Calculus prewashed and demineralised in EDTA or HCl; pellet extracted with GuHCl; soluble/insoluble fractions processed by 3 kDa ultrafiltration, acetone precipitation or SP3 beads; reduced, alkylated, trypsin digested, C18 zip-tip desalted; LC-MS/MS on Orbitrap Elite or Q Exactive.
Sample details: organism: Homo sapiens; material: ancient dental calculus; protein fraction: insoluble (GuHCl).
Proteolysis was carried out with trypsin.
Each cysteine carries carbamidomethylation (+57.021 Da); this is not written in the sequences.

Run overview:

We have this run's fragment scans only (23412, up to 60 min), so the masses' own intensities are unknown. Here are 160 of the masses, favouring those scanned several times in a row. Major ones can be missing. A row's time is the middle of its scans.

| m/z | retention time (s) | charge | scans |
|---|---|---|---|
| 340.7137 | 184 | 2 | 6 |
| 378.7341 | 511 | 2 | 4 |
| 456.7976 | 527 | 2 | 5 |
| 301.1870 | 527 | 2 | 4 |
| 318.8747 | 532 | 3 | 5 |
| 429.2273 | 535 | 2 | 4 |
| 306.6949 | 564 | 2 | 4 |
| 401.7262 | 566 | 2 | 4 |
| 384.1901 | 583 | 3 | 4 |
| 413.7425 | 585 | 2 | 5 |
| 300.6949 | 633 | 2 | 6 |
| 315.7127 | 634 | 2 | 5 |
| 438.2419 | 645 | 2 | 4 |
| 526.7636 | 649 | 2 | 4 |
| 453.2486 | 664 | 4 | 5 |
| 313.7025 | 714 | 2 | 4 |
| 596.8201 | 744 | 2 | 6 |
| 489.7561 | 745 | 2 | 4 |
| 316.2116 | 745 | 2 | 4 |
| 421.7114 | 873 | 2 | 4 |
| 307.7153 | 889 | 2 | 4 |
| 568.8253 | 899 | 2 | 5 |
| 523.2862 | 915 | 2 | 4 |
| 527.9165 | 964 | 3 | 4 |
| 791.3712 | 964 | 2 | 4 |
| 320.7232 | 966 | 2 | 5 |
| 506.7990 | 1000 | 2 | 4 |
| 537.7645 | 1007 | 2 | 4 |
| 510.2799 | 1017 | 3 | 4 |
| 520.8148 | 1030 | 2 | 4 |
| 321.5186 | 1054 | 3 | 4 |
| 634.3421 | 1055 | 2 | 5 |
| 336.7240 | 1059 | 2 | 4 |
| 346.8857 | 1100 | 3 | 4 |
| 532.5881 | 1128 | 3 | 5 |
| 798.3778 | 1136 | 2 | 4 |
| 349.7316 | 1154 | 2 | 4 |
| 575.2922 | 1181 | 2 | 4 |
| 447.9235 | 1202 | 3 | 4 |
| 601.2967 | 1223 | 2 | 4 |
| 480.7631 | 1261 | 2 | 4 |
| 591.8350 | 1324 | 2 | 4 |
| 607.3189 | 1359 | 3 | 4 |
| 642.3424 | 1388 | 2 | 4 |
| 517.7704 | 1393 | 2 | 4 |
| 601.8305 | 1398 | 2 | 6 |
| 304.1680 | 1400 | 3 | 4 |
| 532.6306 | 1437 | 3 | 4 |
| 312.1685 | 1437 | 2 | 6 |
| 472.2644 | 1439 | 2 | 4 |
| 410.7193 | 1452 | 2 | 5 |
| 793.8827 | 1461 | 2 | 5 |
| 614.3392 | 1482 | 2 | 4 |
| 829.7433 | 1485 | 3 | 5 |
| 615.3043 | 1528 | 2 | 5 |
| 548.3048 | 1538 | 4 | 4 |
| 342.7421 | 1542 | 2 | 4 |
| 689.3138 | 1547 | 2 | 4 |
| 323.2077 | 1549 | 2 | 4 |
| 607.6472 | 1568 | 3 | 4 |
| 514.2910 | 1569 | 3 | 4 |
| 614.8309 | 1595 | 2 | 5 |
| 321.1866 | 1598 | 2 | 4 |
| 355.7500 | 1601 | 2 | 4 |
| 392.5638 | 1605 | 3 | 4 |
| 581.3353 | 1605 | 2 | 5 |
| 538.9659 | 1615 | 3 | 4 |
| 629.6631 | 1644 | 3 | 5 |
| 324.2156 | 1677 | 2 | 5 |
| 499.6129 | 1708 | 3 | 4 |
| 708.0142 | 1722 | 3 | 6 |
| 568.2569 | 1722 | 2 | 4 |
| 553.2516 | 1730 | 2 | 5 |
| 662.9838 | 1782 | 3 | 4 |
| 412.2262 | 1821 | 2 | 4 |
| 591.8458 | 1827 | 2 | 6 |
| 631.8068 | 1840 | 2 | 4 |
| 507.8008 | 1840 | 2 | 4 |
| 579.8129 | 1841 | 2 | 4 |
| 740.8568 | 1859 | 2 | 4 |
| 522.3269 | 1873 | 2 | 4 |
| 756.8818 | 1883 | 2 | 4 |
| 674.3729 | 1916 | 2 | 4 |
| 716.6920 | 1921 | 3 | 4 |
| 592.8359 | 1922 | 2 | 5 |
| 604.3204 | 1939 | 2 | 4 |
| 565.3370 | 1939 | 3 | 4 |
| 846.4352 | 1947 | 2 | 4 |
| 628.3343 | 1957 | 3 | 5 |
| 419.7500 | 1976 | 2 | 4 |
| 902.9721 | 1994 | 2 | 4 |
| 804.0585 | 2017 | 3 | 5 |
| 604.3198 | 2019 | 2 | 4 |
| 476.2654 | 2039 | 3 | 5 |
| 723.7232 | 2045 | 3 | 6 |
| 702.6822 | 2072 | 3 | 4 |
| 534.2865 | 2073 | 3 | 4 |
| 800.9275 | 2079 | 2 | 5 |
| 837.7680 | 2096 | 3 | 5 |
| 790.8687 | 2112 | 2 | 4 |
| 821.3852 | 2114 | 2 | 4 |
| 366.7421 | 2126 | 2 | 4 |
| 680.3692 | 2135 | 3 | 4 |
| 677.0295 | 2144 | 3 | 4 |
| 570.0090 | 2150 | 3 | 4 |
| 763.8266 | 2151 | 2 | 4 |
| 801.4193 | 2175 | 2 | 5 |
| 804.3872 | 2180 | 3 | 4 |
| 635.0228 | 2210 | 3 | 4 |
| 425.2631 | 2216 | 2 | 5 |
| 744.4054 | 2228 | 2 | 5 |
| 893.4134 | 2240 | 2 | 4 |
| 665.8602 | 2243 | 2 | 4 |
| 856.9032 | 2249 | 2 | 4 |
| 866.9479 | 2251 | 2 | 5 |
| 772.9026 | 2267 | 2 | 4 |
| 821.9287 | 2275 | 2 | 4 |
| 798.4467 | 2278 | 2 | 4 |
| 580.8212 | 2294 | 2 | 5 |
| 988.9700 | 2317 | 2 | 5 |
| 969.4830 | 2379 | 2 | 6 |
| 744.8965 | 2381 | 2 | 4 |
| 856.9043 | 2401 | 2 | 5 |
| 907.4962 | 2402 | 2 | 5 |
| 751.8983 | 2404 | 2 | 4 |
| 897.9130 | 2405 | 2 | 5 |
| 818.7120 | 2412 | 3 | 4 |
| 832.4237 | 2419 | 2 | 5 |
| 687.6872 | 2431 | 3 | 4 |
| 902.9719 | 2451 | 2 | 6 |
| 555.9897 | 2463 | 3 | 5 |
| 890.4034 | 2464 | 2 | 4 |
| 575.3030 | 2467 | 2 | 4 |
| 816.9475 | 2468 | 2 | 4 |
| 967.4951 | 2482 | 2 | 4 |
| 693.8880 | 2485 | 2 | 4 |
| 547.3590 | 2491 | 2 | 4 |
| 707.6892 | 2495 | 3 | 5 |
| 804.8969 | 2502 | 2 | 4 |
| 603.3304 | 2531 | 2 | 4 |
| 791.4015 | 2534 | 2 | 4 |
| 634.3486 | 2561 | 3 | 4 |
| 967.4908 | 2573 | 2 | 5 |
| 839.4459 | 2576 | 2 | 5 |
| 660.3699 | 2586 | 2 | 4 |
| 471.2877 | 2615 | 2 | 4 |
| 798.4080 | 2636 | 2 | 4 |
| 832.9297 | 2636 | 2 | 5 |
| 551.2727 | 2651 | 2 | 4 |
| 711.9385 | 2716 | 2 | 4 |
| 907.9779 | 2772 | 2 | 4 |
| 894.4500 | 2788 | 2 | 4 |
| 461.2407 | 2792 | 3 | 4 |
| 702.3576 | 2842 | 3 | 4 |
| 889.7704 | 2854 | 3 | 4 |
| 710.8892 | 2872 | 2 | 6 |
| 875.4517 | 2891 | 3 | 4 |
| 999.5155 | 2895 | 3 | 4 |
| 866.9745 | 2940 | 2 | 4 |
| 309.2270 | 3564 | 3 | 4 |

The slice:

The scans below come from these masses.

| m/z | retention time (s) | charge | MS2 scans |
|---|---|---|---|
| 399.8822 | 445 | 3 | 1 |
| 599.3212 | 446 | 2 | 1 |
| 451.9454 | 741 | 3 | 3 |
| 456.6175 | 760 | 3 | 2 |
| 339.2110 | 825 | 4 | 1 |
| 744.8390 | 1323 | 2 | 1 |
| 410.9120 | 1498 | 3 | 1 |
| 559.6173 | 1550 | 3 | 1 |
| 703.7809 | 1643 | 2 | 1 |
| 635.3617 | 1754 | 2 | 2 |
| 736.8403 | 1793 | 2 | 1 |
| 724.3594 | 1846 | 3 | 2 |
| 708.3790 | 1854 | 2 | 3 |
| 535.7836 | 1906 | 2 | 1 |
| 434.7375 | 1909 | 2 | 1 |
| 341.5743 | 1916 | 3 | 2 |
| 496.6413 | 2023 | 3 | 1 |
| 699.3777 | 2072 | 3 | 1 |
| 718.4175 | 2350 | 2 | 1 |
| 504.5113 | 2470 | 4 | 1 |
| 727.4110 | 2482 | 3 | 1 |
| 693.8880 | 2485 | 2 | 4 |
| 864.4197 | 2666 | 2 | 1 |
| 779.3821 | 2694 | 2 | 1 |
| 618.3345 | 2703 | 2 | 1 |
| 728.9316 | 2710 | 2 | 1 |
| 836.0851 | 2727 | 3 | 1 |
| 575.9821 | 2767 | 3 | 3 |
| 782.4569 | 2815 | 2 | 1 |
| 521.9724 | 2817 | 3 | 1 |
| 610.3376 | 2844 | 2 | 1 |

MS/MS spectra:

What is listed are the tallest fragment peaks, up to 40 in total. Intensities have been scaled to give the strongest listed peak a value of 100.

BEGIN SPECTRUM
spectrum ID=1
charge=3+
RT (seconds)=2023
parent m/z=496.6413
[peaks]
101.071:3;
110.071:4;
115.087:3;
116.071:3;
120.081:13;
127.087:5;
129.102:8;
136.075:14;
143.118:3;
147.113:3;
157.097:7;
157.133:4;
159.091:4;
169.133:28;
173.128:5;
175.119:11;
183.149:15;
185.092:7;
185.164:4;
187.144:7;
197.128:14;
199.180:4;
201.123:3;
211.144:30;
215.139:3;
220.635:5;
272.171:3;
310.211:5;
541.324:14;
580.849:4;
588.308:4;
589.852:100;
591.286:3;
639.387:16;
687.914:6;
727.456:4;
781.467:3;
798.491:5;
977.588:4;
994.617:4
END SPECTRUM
Proposed peptides: {"LPVPSPVASVIRPR": 0.99}
Peak assignments: 157.097: internal PS-28, 169.133: internal PV-28, 175.119: y1, 183.149: a2, 185.092: internal PS, 197.128: internal PV, 211.144: b2, 272.171: y2, 310.211: b3, 541.324: y10^2, 580.849: y11-18^2, 589.852: y11^2, 639.387: y12^2, 687.914: y13^2, 727.456: y6, 781.467: y7-17, 798.491: y7, 977.588: y9-17, 994.617: y9

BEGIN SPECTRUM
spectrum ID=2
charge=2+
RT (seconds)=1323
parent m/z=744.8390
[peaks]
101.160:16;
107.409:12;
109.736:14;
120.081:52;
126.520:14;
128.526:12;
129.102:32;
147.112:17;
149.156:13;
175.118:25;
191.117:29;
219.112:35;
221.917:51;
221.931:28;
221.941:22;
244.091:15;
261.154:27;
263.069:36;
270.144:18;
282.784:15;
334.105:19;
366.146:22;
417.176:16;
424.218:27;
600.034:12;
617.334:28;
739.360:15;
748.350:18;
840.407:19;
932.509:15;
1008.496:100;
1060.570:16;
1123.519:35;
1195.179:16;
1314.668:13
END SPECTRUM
Proposed peptides: {"FAM(ox)DPATSEVYNK": 0.99}
Peak assignments: 120.081: imm. F, 129.102: y1-18, 147.112: y1, 191.117: a2, 219.112: b2, 261.154: y2, 263.069: internal M(ox)D, 270.144: internal PAT, 334.105: internal AM(ox)D, 366.146: b3, 417.176: b4-64, 424.218: y3, 739.360: y6, 840.407: y7, 1008.496: y9, 1123.519: y10

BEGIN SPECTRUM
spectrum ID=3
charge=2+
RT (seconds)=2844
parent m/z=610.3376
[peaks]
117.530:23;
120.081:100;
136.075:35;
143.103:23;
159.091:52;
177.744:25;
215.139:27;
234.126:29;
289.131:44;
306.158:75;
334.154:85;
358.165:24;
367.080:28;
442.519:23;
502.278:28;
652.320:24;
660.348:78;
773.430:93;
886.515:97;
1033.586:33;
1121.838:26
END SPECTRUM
Proposed peptides: {"WFLLSAPVMR": 0.99}
Peak assignments: 120.081: imm. F, 159.091: imm. W, 289.131: y2-17, 306.158: y2, 334.154: b2, 502.278: y4, 660.348: y6, 773.430: y7, 886.515: y8, 1033.586: y9

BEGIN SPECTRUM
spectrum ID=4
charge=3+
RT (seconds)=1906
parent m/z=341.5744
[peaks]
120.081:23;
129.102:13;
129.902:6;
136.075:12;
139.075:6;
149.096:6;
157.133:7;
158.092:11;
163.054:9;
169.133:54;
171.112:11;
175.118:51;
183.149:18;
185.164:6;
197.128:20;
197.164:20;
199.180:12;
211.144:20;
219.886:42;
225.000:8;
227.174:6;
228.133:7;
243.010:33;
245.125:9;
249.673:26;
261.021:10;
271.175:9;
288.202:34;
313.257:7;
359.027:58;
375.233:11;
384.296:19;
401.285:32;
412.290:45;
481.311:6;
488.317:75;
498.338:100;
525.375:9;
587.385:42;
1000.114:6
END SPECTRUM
Proposed peptides: {"KVAIIPILR": 0.99}
Peak assignments: 158.092: y1-17, 175.118: y1, 211.144: b2-17, 249.673: y4^2, 271.175: y2-17, 288.202: y2, 384.296: a4, 401.285: y3, 412.290: b4, 481.311: y4-17, 498.338: y4, 525.375: b5

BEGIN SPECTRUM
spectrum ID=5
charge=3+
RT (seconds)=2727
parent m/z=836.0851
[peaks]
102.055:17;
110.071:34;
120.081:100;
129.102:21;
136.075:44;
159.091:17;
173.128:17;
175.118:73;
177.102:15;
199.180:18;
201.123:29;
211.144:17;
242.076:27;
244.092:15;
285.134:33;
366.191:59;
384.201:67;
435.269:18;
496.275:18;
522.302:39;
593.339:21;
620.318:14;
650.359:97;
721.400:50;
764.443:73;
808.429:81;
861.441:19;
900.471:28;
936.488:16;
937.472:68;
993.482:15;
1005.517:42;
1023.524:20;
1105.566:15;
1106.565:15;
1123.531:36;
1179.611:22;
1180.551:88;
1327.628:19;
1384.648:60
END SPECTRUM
Proposed peptides: {"HFVPGLIDGSVGFGGEESAGASFLR": 0.99}
Peak assignments: 102.055: imm. E, 110.071: imm. H, 120.081: imm. F, 175.118: y1, 244.092: internal GGE, 285.134: b2, 366.191: b3-18, 384.201: b3, 435.269: y3, 496.275: internal PGLID, 522.302: y4, 593.339: y5, 650.359: y6, 721.400: y7, 764.443: b7, 808.429: y8, 936.488: b9, 937.472: y9, 1005.517: b10-18, 1023.524: b10, 1123.531: y11, 1179.611: b12, 1180.551: y12, 1327.628: y13, 1384.648: y14

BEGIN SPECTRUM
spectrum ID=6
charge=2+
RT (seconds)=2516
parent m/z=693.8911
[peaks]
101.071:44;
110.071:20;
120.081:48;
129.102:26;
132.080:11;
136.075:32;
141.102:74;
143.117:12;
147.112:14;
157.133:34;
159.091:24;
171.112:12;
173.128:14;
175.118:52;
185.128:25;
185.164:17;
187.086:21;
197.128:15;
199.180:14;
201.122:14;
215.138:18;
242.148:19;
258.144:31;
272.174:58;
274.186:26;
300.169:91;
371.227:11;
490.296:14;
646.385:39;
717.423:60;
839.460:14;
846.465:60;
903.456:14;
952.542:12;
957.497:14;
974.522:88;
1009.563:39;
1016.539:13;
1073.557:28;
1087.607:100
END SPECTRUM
Proposed peptides: {"LWLQEAGVTTLR": 0.99}
Peak assignments: 101.071: imm. Q, 159.091: imm. W, 173.128: internal VT-28, 175.118: y1, 197.128: internal TL-18, 201.122: internal VT, 215.138: internal TL, 242.148: internal LQ, 258.144: internal GVT, 272.174: a2, 300.169: b2, 490.296: y4, 646.385: y6, 717.423: y7, 846.465: y8, 957.497: y9-17, 974.522: y9, 1087.607: y10

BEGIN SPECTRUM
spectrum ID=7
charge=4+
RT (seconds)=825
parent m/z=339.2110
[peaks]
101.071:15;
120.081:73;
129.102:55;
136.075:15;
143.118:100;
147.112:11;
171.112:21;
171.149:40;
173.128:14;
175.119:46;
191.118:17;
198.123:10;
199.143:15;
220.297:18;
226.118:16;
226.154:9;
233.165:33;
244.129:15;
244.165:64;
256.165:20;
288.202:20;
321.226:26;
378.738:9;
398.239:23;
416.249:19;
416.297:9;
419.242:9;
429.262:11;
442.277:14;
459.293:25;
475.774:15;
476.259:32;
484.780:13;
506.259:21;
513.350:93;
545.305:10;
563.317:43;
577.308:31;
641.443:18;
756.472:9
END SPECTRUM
Proposed peptides: {"VVGLQTDKPLKR": 0.99}
Peak assignments: 101.071: imm. Q, 171.149: a2, 175.119: y1, 199.143: b2, 256.165: b3, 321.226: y5^2, 378.738: y6^2, 398.239: internal VGLQ, 416.297: y3, 429.262: y7^2, 484.780: y8-17^2, 513.350: y4, 641.443: y5, 756.472: y6

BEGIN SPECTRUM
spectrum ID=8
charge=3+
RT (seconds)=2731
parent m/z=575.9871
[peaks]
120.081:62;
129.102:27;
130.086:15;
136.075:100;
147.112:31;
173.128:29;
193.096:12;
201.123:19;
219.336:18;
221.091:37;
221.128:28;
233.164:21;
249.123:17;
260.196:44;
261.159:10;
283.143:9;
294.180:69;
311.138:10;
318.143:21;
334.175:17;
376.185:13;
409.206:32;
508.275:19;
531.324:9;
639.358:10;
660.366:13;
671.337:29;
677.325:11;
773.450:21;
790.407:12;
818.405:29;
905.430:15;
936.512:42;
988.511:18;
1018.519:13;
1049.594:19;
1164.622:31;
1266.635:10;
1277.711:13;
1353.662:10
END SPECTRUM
Proposed peptides: {"ISTFLDIYIERDLK": 0.99}
Peak assignments: 120.081: imm. F, 129.102: y1-18, 130.086: y1-17, 136.075: imm. Y, 147.112: y1, 173.128: a2, 201.123: b2, 221.128: internal TF-28, 233.164: internal FL-28, 249.123: internal TF, 260.196: y2, 261.159: internal FL, 376.185: internal FLD, 531.324: y4, 639.358: y10^2, 660.366: y5, 773.450: y6, 936.512: y7, 1049.594: y8, 1164.622: y9, 1277.711: y10
Another precursor seems to contribute: YGLFYVDFK (2+), giving 221.091: b2, 294.180: y2, 334.175: b3, 409.206: y3, 508.275: y4, 671.337: y5, 818.405: y6, 988.511: y8

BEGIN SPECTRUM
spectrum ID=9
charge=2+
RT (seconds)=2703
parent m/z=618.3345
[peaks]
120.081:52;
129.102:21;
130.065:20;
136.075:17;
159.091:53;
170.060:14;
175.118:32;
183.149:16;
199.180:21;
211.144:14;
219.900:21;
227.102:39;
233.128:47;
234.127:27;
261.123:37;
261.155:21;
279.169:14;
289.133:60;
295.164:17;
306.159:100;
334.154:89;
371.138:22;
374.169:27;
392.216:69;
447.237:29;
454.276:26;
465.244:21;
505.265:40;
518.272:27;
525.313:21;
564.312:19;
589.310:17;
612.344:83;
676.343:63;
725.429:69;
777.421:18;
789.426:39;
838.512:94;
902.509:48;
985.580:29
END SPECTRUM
Relative to scan 3, the neutral mass is about 15.99 Da heavier. Shared peaks include scan 3's b2. Moved by the same mass: scan 3's y4 to 518.272, y6 to 676.343, y7 to 789.426, y8 to 902.509.
Proposed peptides: {"WFLLSAPVM(ox)R": 0.98}
Peak assignments: 120.081: imm. F, 159.091: imm. W, 175.118: y1, 306.159: a2, 334.154: b2, 447.237: b3, 454.276: y4-64, 518.272: y4, 525.313: y5-64, 589.310: y5, 612.344: y6-64, 676.343: y6, 725.429: y7-64, 789.426: y7, 838.512: y8-64, 902.509: y8, 985.580: y9-64

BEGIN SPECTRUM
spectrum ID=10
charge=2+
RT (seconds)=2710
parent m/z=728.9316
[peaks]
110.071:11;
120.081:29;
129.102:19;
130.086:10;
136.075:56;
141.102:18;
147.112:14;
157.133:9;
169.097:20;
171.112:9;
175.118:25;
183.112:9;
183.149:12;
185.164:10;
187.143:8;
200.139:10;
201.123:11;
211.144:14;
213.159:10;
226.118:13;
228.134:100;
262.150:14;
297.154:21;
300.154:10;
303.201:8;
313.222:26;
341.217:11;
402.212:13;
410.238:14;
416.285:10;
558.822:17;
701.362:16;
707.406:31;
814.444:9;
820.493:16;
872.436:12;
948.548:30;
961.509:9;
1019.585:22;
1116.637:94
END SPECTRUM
Proposed peptides: {"GGLIPAGAIGYAIGVK": 0.99}
Peak assignments: 129.102: y1-18, 130.086: y1-17, 136.075: imm. Y, 141.102: internal PA-28, 147.112: y1, 169.097: internal PA, 171.112: internal GL, 183.149: internal IP-28, 200.139: a3, 211.144: internal IP, 226.118: internal PAG, 228.134: b3, 297.154: internal PAGA, 303.201: y3, 313.222: a4, 341.217: b4, 410.238: internal PAGAI, 416.285: y4, 558.822: y12^2, 707.406: y7, 820.493: y8, 948.548: y10, 1019.585: y11, 1116.637: y12

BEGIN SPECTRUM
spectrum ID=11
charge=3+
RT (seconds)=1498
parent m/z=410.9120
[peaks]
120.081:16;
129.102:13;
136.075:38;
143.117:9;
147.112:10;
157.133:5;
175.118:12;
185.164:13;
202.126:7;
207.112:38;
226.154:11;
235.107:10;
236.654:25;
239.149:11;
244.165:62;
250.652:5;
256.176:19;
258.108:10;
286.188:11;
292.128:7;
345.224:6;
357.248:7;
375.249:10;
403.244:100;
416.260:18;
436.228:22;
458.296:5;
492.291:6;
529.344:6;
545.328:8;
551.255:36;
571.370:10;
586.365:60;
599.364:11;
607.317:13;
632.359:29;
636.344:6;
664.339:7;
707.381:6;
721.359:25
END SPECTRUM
Proposed peptides: {"VRFPVSSTLPK": 0.99}
Peak assignments: 120.081: b2-17^2, 129.102: y1-18, 147.112: y1, 202.126: b3^2, 226.154: y2-18, 239.149: b2-17, 244.165: y2, 250.652: b4^2, 256.176: b2, 357.248: y3, 375.249: a3, 403.244: b3, 458.296: y4, 545.328: y5, 571.370: a5, 599.364: b5, 632.359: y6

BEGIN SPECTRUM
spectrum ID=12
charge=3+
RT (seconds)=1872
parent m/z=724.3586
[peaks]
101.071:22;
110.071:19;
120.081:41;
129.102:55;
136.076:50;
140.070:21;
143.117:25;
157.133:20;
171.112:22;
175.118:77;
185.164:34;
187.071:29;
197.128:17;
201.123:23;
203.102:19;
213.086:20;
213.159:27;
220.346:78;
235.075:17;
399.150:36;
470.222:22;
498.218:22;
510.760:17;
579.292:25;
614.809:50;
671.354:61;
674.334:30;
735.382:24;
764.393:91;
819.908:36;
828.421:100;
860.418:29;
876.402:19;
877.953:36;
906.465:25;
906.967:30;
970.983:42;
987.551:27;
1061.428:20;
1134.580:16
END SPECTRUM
Proposed peptides: {"DTEGIQWLAHERPSGTFAR": 0.90}
Peak assignments: 101.071: imm. Q, 110.071: imm. H, 120.081: imm. F, 143.117: internal GI-28, 171.112: internal GI, 175.118: y1, 187.071: internal EG, 498.218: b5-18, 510.760: y9^2, 579.292: y10^2, 614.809: y11^2, 671.354: y12^2, 735.382: y7, 764.393: y13^2, 819.908: y14-17^2, 828.421: y14^2

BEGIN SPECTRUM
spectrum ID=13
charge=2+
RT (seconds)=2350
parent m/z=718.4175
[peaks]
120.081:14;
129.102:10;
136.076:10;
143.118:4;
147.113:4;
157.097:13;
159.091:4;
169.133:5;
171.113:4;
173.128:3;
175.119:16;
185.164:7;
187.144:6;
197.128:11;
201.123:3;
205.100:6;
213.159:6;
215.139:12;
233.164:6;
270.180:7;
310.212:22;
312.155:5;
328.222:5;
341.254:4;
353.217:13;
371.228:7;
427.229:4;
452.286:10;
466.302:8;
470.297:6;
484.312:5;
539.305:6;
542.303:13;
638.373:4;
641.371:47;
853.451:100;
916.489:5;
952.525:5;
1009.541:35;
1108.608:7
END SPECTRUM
Proposed peptides: {"ITLVGVPDVPGAAAR": 0.99}
Peak assignments: 129.102: internal VG-28, 157.097: internal VG, 175.119: y1, 185.164: internal LV-28, 187.144: a2, 197.128: b2-18, 213.159: internal LV, 215.139: b2, 270.180: internal LVG, 310.212: b3-18, 312.155: internal VPD, 328.222: b3, 353.217: internal VGVP, 371.228: internal TLVG, 427.229: y9^2, 466.302: b5-18, 484.312: b5, 542.303: y6, 641.371: y7, 853.451: y9, 952.525: y10, 1009.541: y11, 1108.608: y12

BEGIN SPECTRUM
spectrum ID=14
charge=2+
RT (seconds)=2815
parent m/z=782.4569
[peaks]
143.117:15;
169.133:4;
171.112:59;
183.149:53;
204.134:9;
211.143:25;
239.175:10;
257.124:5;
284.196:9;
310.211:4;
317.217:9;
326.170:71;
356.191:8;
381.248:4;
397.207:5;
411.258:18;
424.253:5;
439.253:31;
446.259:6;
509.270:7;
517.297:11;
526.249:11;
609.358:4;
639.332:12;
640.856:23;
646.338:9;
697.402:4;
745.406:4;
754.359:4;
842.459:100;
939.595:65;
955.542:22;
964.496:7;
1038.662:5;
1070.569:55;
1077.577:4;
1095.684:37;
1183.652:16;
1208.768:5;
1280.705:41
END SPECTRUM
Proposed peptides: {"VALPLDIPVEAELGK": 0.99}
Peak assignments: 143.117: a2, 171.112: b2, 183.149: internal LP-28, 204.134: y2, 211.143: internal LP, 284.196: b3, 310.211: internal IPV, 317.217: y3, 326.170: internal PLD, 381.248: b4, 397.207: internal PVEA, 439.253: internal LPLD, 446.259: y4, 517.297: y5, 526.249: internal PVEAE, 609.358: b6, 639.332: internal PVEAEL, 640.856: y12^2, 646.338: y6, 697.402: y13^2, 745.406: y7, 842.459: y8, 955.542: y9, 1070.569: y10, 1183.652: y11, 1280.705: y12

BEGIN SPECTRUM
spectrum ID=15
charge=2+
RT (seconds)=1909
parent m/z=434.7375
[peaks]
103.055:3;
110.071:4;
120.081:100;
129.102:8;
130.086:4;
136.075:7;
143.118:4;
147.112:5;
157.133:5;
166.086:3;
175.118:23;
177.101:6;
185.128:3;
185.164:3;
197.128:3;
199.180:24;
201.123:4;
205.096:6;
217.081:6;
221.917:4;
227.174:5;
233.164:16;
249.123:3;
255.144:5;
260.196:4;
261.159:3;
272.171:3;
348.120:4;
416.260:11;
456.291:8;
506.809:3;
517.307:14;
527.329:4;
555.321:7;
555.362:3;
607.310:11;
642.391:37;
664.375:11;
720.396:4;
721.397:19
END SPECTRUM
Proposed peptides: {"FGFTGALR": 0.90}
Peak assignments: 120.081: imm. F, 157.133: internal AL-28, 175.118: y1, 177.101: a2, 185.128: internal AL, 205.096: b2, 249.123: internal FT, 416.260: y4, 517.307: y5, 664.375: y6, 721.397: y7

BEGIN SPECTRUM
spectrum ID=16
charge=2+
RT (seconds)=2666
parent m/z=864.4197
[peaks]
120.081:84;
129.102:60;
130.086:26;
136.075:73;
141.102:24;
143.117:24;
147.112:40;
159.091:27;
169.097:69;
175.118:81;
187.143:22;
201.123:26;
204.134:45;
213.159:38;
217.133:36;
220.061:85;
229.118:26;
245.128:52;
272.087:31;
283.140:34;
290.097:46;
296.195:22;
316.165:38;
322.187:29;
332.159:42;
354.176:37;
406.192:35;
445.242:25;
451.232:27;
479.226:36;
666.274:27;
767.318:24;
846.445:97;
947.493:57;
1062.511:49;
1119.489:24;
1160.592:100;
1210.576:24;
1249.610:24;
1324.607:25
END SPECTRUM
Proposed peptides: {"FPAYLQQLTMESN(deam)GK": 0.98}
Peak assignments: 120.081: imm. F, 129.102: y1-18, 130.086: y1-17, 136.075: imm. Y, 147.112: y1, 204.134: y2, 217.133: a2, 245.128: b2, 316.165: b3, 332.159: internal PAY, 406.192: y4, 445.242: internal PAYL, 451.232: a4, 479.226: b4, 666.274: y6, 767.318: y7, 1119.489: y10-17, 1249.610: y11

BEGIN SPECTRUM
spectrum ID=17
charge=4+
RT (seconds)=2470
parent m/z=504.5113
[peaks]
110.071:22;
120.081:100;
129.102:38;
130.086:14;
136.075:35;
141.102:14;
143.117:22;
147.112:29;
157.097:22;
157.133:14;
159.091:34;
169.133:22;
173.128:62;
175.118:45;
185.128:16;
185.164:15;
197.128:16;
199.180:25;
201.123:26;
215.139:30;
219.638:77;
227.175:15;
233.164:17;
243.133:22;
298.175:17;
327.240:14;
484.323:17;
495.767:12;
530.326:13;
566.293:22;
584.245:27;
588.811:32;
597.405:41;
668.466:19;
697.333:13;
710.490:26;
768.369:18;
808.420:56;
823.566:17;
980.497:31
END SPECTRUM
Proposed peptides: {"M(ox)GHIELAAPVSHIWYFK": 0.85, "something else": 0.15}
Peak assignments: 110.071: imm. H, 120.081: imm. F, 129.102: y1-18, 130.086: y1-17, 136.075: imm. Y, 147.112: y1, 159.091: imm. W, 584.245: b5, 588.811: y9^2, 697.333: b6, 768.369: b7, 980.497: y7

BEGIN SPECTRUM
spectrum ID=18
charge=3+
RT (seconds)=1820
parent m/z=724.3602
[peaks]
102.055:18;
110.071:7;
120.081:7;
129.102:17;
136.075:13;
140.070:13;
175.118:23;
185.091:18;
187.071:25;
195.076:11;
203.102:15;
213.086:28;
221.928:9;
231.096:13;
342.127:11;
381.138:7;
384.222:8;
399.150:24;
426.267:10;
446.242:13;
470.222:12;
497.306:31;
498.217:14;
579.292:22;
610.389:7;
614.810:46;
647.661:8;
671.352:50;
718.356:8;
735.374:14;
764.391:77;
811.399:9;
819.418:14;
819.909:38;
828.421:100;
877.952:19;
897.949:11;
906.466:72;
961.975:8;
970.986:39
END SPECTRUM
Same precursor as scan 12. Recurring here: scan 12's y1, y7, y10^2, y11^2, y12^2, y13^2 and y14^2.
Proposed peptides: {"DTEGIQWLAHERPSGTFAR": 0.90}
Peak assignments: 102.055: imm. E, 110.071: imm. H, 120.081: imm. F, 175.118: y1, 185.091: internal PS, 187.071: internal EG, 203.102: internal TE-28, 213.086: internal TE-18, 231.096: internal TE, 446.242: y8^2, 498.217: b5-18, 579.292: y10^2, 614.810: y11^2, 671.352: y12^2, 718.356: p-18^3, 735.374: y7, 764.391: y13^2, 819.418: y14-18^2, 819.909: y14-17^2, 828.421: y14^2

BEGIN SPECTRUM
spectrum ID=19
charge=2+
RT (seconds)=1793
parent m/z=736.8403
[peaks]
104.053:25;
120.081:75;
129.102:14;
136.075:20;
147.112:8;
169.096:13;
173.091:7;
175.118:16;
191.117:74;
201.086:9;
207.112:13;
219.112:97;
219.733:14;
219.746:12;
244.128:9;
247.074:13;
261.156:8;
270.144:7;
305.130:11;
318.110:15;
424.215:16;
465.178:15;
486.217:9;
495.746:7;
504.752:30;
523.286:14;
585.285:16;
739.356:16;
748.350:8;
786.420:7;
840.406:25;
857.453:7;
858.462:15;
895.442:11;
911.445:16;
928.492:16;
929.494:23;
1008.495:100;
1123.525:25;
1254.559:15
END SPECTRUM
Relative to scan 2, this peptide measures about 16.00 Da lighter. Shared peaks include that scan's b2, y1, y2, y3, y6, y7, y9 and y10.
Proposed peptides: {"FAMDPATSEVYNK": 0.99}
Peak assignments: 104.053: imm. M, 120.081: imm. F, 129.102: y1-18, 136.075: imm. Y, 147.112: y1, 169.096: internal PA, 173.091: internal AT, 191.117: a2, 219.112: b2, 244.128: y2-17, 247.074: internal MD, 261.156: y2, 270.144: internal PAT, 318.110: internal AMD, 424.215: y3, 465.178: b4, 486.217: internal PATSE, 495.746: y9-18^2, 504.752: y9^2, 523.286: y4, 585.285: internal PATSEV, 739.356: y6, 840.406: y7, 911.445: y8, 1008.495: y9, 1123.525: y10, 1254.559: y11

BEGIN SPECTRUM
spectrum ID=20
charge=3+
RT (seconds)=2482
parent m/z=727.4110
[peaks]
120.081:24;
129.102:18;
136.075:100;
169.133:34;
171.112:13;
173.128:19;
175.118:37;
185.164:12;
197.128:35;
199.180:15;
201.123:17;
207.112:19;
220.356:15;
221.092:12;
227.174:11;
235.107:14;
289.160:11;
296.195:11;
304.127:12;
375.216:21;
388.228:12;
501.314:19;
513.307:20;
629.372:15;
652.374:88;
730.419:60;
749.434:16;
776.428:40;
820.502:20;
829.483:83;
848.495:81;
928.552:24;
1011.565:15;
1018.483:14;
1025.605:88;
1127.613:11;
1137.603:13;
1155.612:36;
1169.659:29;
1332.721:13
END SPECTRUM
Proposed peptides: {"RPLAVDPVYGSPVVTQLVNR": 0.99}
Peak assignments: 136.075: imm. Y, 169.133: internal PV-28, 171.112: internal AV, 173.128: internal VT-28, 175.118: y1, 197.128: internal PV, 201.123: internal VT, 221.092: internal YG, 289.160: y2, 296.195: internal PVV, 375.216: b7^2, 388.228: y3, 501.314: y4, 513.307: y9^2, 629.372: y5, 652.374: b6, 730.419: y6, 749.434: b7, 776.428: b15^2, 820.502: a8, 829.483: y7, 848.495: b8, 928.552: y8, 1011.565: b9, 1025.605: y9, 1127.613: a11, 1137.603: b11-18, 1155.612: b11, 1169.659: y11, 1332.721: y12

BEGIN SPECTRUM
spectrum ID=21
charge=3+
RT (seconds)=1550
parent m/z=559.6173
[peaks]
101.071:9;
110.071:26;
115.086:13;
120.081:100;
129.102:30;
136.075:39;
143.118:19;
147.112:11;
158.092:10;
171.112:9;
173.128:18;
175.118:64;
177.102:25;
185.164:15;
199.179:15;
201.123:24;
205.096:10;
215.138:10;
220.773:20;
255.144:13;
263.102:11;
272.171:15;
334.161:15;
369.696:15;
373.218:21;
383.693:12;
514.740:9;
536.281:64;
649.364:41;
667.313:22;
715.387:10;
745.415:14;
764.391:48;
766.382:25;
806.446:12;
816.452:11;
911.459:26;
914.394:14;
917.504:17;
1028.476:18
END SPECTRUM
Proposed peptides: {"KTHNDAVFDIYTPR": 0.99}
Peak assignments: 110.071: imm. H, 120.081: imm. F, 136.075: imm. Y, 143.118: internal AV-28, 158.092: y1-17, 171.112: internal AV, 175.118: y1, 255.144: y2-17, 263.102: internal FD, 272.171: y2, 334.161: b6^2, 373.218: y3, 383.693: b7^2, 514.740: b9^2, 536.281: y4, 649.364: y5, 667.313: b6, 764.391: y6, 766.382: b7, 911.459: y7, 1028.476: b9

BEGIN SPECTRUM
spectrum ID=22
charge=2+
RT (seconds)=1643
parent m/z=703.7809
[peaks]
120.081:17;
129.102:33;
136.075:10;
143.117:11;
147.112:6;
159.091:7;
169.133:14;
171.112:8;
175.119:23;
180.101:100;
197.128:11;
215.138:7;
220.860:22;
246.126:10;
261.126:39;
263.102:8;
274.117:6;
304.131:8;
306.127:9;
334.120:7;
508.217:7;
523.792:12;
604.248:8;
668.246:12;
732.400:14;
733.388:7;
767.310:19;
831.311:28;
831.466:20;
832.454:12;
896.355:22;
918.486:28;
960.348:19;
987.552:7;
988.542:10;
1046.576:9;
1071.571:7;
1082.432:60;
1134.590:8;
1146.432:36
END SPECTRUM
Proposed peptides: {"IM(ox)WEYCGM(ox)ER": 0.99}
Peak assignments: 136.075: imm. Y, 159.091: imm. W, 175.119: y1, 197.128: b2-64, 261.126: b2, 508.217: y4, 604.248: y5-64, 668.246: y5, 767.310: y6-64, 831.311: y6, 896.355: y7-64, 960.348: y7, 1082.432: y8-64, 1146.432: y8

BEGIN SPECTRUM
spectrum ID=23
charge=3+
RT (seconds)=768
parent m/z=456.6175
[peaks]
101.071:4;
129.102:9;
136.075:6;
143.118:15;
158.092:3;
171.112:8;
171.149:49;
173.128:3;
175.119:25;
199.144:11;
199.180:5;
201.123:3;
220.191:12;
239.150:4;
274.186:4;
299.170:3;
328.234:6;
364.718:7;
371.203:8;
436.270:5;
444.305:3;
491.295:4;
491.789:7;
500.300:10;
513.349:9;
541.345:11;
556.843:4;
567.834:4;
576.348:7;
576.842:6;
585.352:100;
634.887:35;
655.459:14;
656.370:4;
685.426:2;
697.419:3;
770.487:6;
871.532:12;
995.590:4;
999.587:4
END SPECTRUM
Relative to scan 7, this peptide measures about 14.02 Da heavier. Recurring here: scan 7's b2, y1 and y4. Moved by the same mass, divided by the ion's charge: scan 7's y5 to 655.459, y5^2 to 328.234, y6 to 770.487, y7^2 to 436.270.
Proposed peptides: {"VVGLQTDK(me)PLKR": 0.90}
Peak assignments: 101.071: imm. Q, 143.118: internal GL-28, 158.092: y1-17, 171.112: internal GL, 171.149: a2, 175.119: y1, 199.144: b2, 299.170: internal GLQ, 328.234: y5^2, 436.270: y7^2, 491.295: y8-18^2, 491.789: y8-17^2, 500.300: y8^2, 513.349: y4, 556.843: y9^2, 576.348: y10-18^2, 576.842: y10-17^2, 585.352: y10^2, 634.887: y11^2, 655.459: y5, 770.487: y6, 871.532: y7, 999.587: y8

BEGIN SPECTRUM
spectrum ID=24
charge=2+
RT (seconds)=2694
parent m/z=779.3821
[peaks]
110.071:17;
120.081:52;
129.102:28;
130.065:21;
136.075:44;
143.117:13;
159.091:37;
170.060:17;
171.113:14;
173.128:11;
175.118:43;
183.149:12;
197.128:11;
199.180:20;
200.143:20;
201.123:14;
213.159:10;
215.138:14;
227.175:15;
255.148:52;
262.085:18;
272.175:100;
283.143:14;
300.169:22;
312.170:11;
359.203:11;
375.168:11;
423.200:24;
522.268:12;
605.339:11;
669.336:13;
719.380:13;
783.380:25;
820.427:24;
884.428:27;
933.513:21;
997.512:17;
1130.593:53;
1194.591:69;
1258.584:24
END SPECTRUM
Proposed peptides: {"WLGGM(ox)LTNFVTM(ox)R": 0.99}
Peak assignments: 120.081: imm. F, 143.117: internal LG-28, 159.091: imm. W, 171.113: internal LG, 173.128: internal VT-28, 175.118: y1, 197.128: internal LT-18, 201.123: internal VT, 215.138: internal LT, 262.085: internal GGM(ox), 272.175: a2, 300.169: b2, 359.203: y3-64, 375.168: internal LGGM(ox), 423.200: y3, 522.268: y4, 605.339: y5-64, 669.336: y5, 719.380: y6-64, 783.380: y6, 820.427: y7-64, 884.428: y7, 933.513: y8-64, 997.512: y8, 1194.591: y11-64, 1258.584: y11

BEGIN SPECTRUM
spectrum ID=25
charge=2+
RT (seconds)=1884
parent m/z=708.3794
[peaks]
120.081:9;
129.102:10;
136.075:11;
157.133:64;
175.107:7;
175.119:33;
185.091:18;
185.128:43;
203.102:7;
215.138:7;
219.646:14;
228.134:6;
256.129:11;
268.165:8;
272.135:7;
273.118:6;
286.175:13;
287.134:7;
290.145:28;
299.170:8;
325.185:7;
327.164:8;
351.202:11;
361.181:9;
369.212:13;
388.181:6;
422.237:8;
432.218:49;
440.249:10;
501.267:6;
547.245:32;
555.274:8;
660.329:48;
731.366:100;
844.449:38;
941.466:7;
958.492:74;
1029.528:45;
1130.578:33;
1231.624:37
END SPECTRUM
Proposed peptides: {"AITTANLALDAADR": 0.99}
Peak assignments: 157.133: a2, 175.107: internal TT-28, 175.119: y1, 185.091: internal TT-18, 185.128: b2, 203.102: internal TT, 215.138: internal IT, 228.134: internal NL, 268.165: b3-18, 272.135: y2-18, 273.118: y2-17, 286.175: b3, 287.134: internal TAN, 290.145: y2, 299.170: internal ANL, 361.181: y3, 369.212: b4-18, 388.181: internal TTAN, 432.218: y4, 440.249: b5-18, 547.245: y5, 555.274: b6-17, 660.329: y6, 731.366: y7, 844.449: y8, 941.466: y9-17, 958.492: y9, 1029.528: y10, 1130.578: y11, 1231.624: y12

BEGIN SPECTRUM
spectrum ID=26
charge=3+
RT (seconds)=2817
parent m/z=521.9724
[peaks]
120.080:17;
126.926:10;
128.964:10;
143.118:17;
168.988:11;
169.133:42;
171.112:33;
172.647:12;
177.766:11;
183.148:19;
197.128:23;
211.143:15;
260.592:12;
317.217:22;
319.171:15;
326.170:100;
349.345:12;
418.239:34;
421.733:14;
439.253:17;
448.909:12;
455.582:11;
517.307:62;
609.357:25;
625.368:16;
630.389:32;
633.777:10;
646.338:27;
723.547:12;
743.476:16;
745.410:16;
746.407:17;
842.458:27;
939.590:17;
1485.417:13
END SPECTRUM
The same neutral mass as scan 14, in a different charge state and at about the same time. Recurring here: scan 14's b2, b6, y3, y6, y7 and y8.
Proposed peptides: {"VALPLDIPVEAELGK": 0.99}
Peak assignments: 143.118: a2, 171.112: b2, 317.217: y3, 326.170: internal PLD, 421.733: y8^2, 439.253: internal LPLD, 609.357: b6, 646.338: y6, 745.410: y7, 842.458: y8

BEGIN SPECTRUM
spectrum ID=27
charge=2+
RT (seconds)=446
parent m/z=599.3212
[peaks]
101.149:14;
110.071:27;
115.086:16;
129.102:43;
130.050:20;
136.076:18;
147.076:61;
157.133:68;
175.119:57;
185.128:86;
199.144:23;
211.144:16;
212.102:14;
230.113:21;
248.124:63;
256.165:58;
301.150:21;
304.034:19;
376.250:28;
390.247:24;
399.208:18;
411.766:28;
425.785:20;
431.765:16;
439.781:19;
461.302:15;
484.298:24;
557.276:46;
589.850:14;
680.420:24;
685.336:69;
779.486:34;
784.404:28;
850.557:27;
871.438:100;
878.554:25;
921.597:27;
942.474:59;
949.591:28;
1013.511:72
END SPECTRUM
Proposed peptides: {"ALAASVQGTHSR": 0.99}
Peak assignments: 110.071: imm. H, 157.133: a2, 175.119: y1, 185.128: b2, 212.102: internal AAS-18, 230.113: internal AAS, 256.165: b3, 399.208: y3, 557.276: y5, 685.336: y6, 784.404: y7, 871.438: y8, 942.474: y9, 1013.511: y10

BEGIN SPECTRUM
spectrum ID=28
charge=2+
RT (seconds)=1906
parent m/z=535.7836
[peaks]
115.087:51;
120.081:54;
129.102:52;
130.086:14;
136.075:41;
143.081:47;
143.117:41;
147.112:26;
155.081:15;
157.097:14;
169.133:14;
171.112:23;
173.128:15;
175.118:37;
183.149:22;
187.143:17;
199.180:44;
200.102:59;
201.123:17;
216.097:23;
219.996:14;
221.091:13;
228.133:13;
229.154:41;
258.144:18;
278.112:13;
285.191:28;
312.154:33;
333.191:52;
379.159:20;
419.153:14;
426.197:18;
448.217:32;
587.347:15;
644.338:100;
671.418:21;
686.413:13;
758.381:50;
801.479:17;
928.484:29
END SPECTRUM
Proposed peptides: {"AAGLNPVDWK": 0.99}
Peak assignments: 115.087: a2, 129.102: y1-18, 130.086: y1-17, 143.081: b2, 147.112: y1, 200.102: b3, 312.154: internal PVD, 333.191: y2, 426.197: internal NPVD, 448.217: y3, 644.338: y5, 758.381: y6, 928.484: y8

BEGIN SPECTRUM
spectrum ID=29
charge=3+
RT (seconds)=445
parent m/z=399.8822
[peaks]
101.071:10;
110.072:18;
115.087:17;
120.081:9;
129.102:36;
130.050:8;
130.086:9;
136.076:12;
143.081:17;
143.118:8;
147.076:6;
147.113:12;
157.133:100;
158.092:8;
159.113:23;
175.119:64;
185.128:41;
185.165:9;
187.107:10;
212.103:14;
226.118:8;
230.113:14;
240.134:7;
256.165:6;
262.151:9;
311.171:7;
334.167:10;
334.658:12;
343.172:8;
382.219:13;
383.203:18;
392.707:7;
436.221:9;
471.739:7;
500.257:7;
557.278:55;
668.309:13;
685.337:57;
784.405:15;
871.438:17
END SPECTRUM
The same neutral mass as scan 27, in a different charge state and at about the same time. Recurring here: scan 27's b2, b3, y1, y5, y6, y7 and y8.
Proposed peptides: {"ALAASVQGTHSR": 0.99}
Peak assignments: 101.071: imm. Q, 110.072: imm. H, 115.087: internal AA-28, 143.081: internal AA, 157.133: a2, 158.092: y1-17, 159.113: internal SV-28, 175.119: y1, 185.128: b2, 187.107: internal SV, 212.103: internal AAS-18, 230.113: internal AAS, 256.165: b3, 262.151: y2, 334.167: y6-18^2, 334.658: y6-17^2, 343.172: y6^2, 392.707: y7^2, 436.221: y8^2, 471.739: y9^2, 500.257: y4, 557.278: y5, 668.309: y6-17, 685.337: y6, 784.405: y7, 871.438: y8

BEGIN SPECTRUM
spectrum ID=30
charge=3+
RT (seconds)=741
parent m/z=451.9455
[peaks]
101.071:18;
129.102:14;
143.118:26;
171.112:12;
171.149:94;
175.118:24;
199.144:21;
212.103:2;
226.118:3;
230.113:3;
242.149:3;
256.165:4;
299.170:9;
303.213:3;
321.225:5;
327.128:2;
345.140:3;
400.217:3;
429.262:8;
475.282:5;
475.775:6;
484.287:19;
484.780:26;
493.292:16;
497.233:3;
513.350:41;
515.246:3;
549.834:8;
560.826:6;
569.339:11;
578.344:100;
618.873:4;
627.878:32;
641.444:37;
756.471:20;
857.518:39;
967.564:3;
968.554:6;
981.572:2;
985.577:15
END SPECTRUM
The same neutral mass as scan 7, in a different charge state. Shared peaks include scan 7's b2, b3, y1, y4, y5, y5^2, y6 and y7^2.
Proposed peptides: {"VVGLQTDKPLKR": 0.99}
Peak assignments: 101.071: imm. Q, 143.118: internal GL-28, 171.112: internal GL, 171.149: a2, 175.118: y1, 199.144: b2, 212.103: internal QT-18, 230.113: internal QT, 242.149: internal LQ, 256.165: b3, 299.170: internal GLQ, 303.213: y2, 321.225: y5^2, 327.128: internal QTD-18, 345.140: internal QTD, 400.217: internal GLQT, 429.262: y7^2, 484.287: y8-18^2, 484.780: y8-17^2, 493.292: y8^2, 513.350: y4, 549.834: y9^2, 569.339: y10-18^2, 578.344: y10^2, 618.873: y11-18^2, 627.878: y11^2, 641.444: y5, 756.471: y6, 857.518: y7, 967.564: y8-18, 968.554: y8-17, 985.577: y8

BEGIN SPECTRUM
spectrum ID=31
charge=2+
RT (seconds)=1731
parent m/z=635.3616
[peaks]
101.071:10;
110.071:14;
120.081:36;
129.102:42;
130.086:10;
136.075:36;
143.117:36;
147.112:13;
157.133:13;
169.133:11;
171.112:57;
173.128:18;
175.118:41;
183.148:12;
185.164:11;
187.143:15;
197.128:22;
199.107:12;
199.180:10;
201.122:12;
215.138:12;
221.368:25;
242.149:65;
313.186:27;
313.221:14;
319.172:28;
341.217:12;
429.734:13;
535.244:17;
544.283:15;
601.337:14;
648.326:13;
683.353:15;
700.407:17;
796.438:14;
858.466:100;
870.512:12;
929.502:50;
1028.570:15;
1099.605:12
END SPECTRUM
Proposed peptides: {"VAAIAPLVTN(deam)GSR": 0.60, "something else": 0.40}
Peak assignments: 143.117: a2, 171.112: b2, 175.118: y1, 242.149: b3, 319.172: y3, 535.244: y5, 1028.570: y10, 1099.605: y11

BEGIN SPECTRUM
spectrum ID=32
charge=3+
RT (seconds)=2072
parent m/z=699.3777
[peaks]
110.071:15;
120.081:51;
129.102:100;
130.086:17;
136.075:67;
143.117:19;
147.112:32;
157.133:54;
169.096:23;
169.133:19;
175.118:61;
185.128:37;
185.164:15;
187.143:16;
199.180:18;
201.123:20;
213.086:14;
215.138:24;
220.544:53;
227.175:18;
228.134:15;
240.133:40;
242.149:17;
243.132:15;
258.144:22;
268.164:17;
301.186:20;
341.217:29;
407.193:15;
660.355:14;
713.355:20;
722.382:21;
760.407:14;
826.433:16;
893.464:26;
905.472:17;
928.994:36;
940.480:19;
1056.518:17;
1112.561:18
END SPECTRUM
Proposed peptides: {"(pyro)-QKPGQSRLELAGATVGIMEK": 0.90}
Peak assignments: 129.102: y1-18, 130.086: y1-17, 147.112: y1, 169.096: b3^2, 240.133: b2, 242.149: internal LAG, 258.144: y2-18, 407.193: y3, 660.355: b13^2, 760.407: b15^2, 905.472: y9, 928.994: y18^2

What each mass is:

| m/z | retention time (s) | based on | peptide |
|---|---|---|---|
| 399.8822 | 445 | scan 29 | ALAASVQGTHSR |
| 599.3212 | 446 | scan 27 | ALAASVQGTHSR |
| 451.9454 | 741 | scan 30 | VVGLQTDKPLKR |
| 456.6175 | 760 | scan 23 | VVGLQTDK(me)PLKR |
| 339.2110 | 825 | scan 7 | VVGLQTDKPLKR |
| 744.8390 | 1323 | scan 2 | FAM(ox)DPATSEVYNK |
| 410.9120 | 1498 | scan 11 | VRFPVSSTLPK |
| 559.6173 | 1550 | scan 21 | KTHNDAVFDIYTPR |
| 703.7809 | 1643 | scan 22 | IM(ox)WEYCGM(ox)ER |
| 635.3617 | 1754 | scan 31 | VAAIAPLVTN(deam)GSR (uncertain) |
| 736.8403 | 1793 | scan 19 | FAMDPATSEVYNK |
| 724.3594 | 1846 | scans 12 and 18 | DTEGIQWLAHERPSGTFAR |
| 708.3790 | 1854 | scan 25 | AITTANLALDAADR |
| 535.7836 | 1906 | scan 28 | AAGLNPVDWK |
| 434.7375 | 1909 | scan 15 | FGFTGALR |
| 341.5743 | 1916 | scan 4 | KVAIIPILR |
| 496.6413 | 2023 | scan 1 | LPVPSPVASVIRPR |
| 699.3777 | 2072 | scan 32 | (pyro)-QKPGQSRLELAGATVGIMEK |
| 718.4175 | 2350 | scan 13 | ITLVGVPDVPGAAAR |
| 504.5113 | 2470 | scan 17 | M(ox)GHIELAAPVSHIWYFK |
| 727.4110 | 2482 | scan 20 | RPLAVDPVYGSPVVTQLVNR |
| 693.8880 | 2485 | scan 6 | LWLQEAGVTTLR |
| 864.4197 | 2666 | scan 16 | FPAYLQQLTMESN(deam)GK |
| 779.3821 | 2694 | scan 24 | WLGGM(ox)LTNFVTM(ox)R |
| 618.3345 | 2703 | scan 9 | WFLLSAPVM(ox)R |
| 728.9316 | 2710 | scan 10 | GGLIPAGAIGYAIGVK |
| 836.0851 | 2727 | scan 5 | HFVPGLIDGSVGFGGEESAGASFLR |
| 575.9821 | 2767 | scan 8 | ISTFLDIYIERDLK |
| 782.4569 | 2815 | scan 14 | VALPLDIPVEAELGK |
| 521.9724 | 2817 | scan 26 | VALPLDIPVEAELGK |
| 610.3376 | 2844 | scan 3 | WFLLSAPVMR |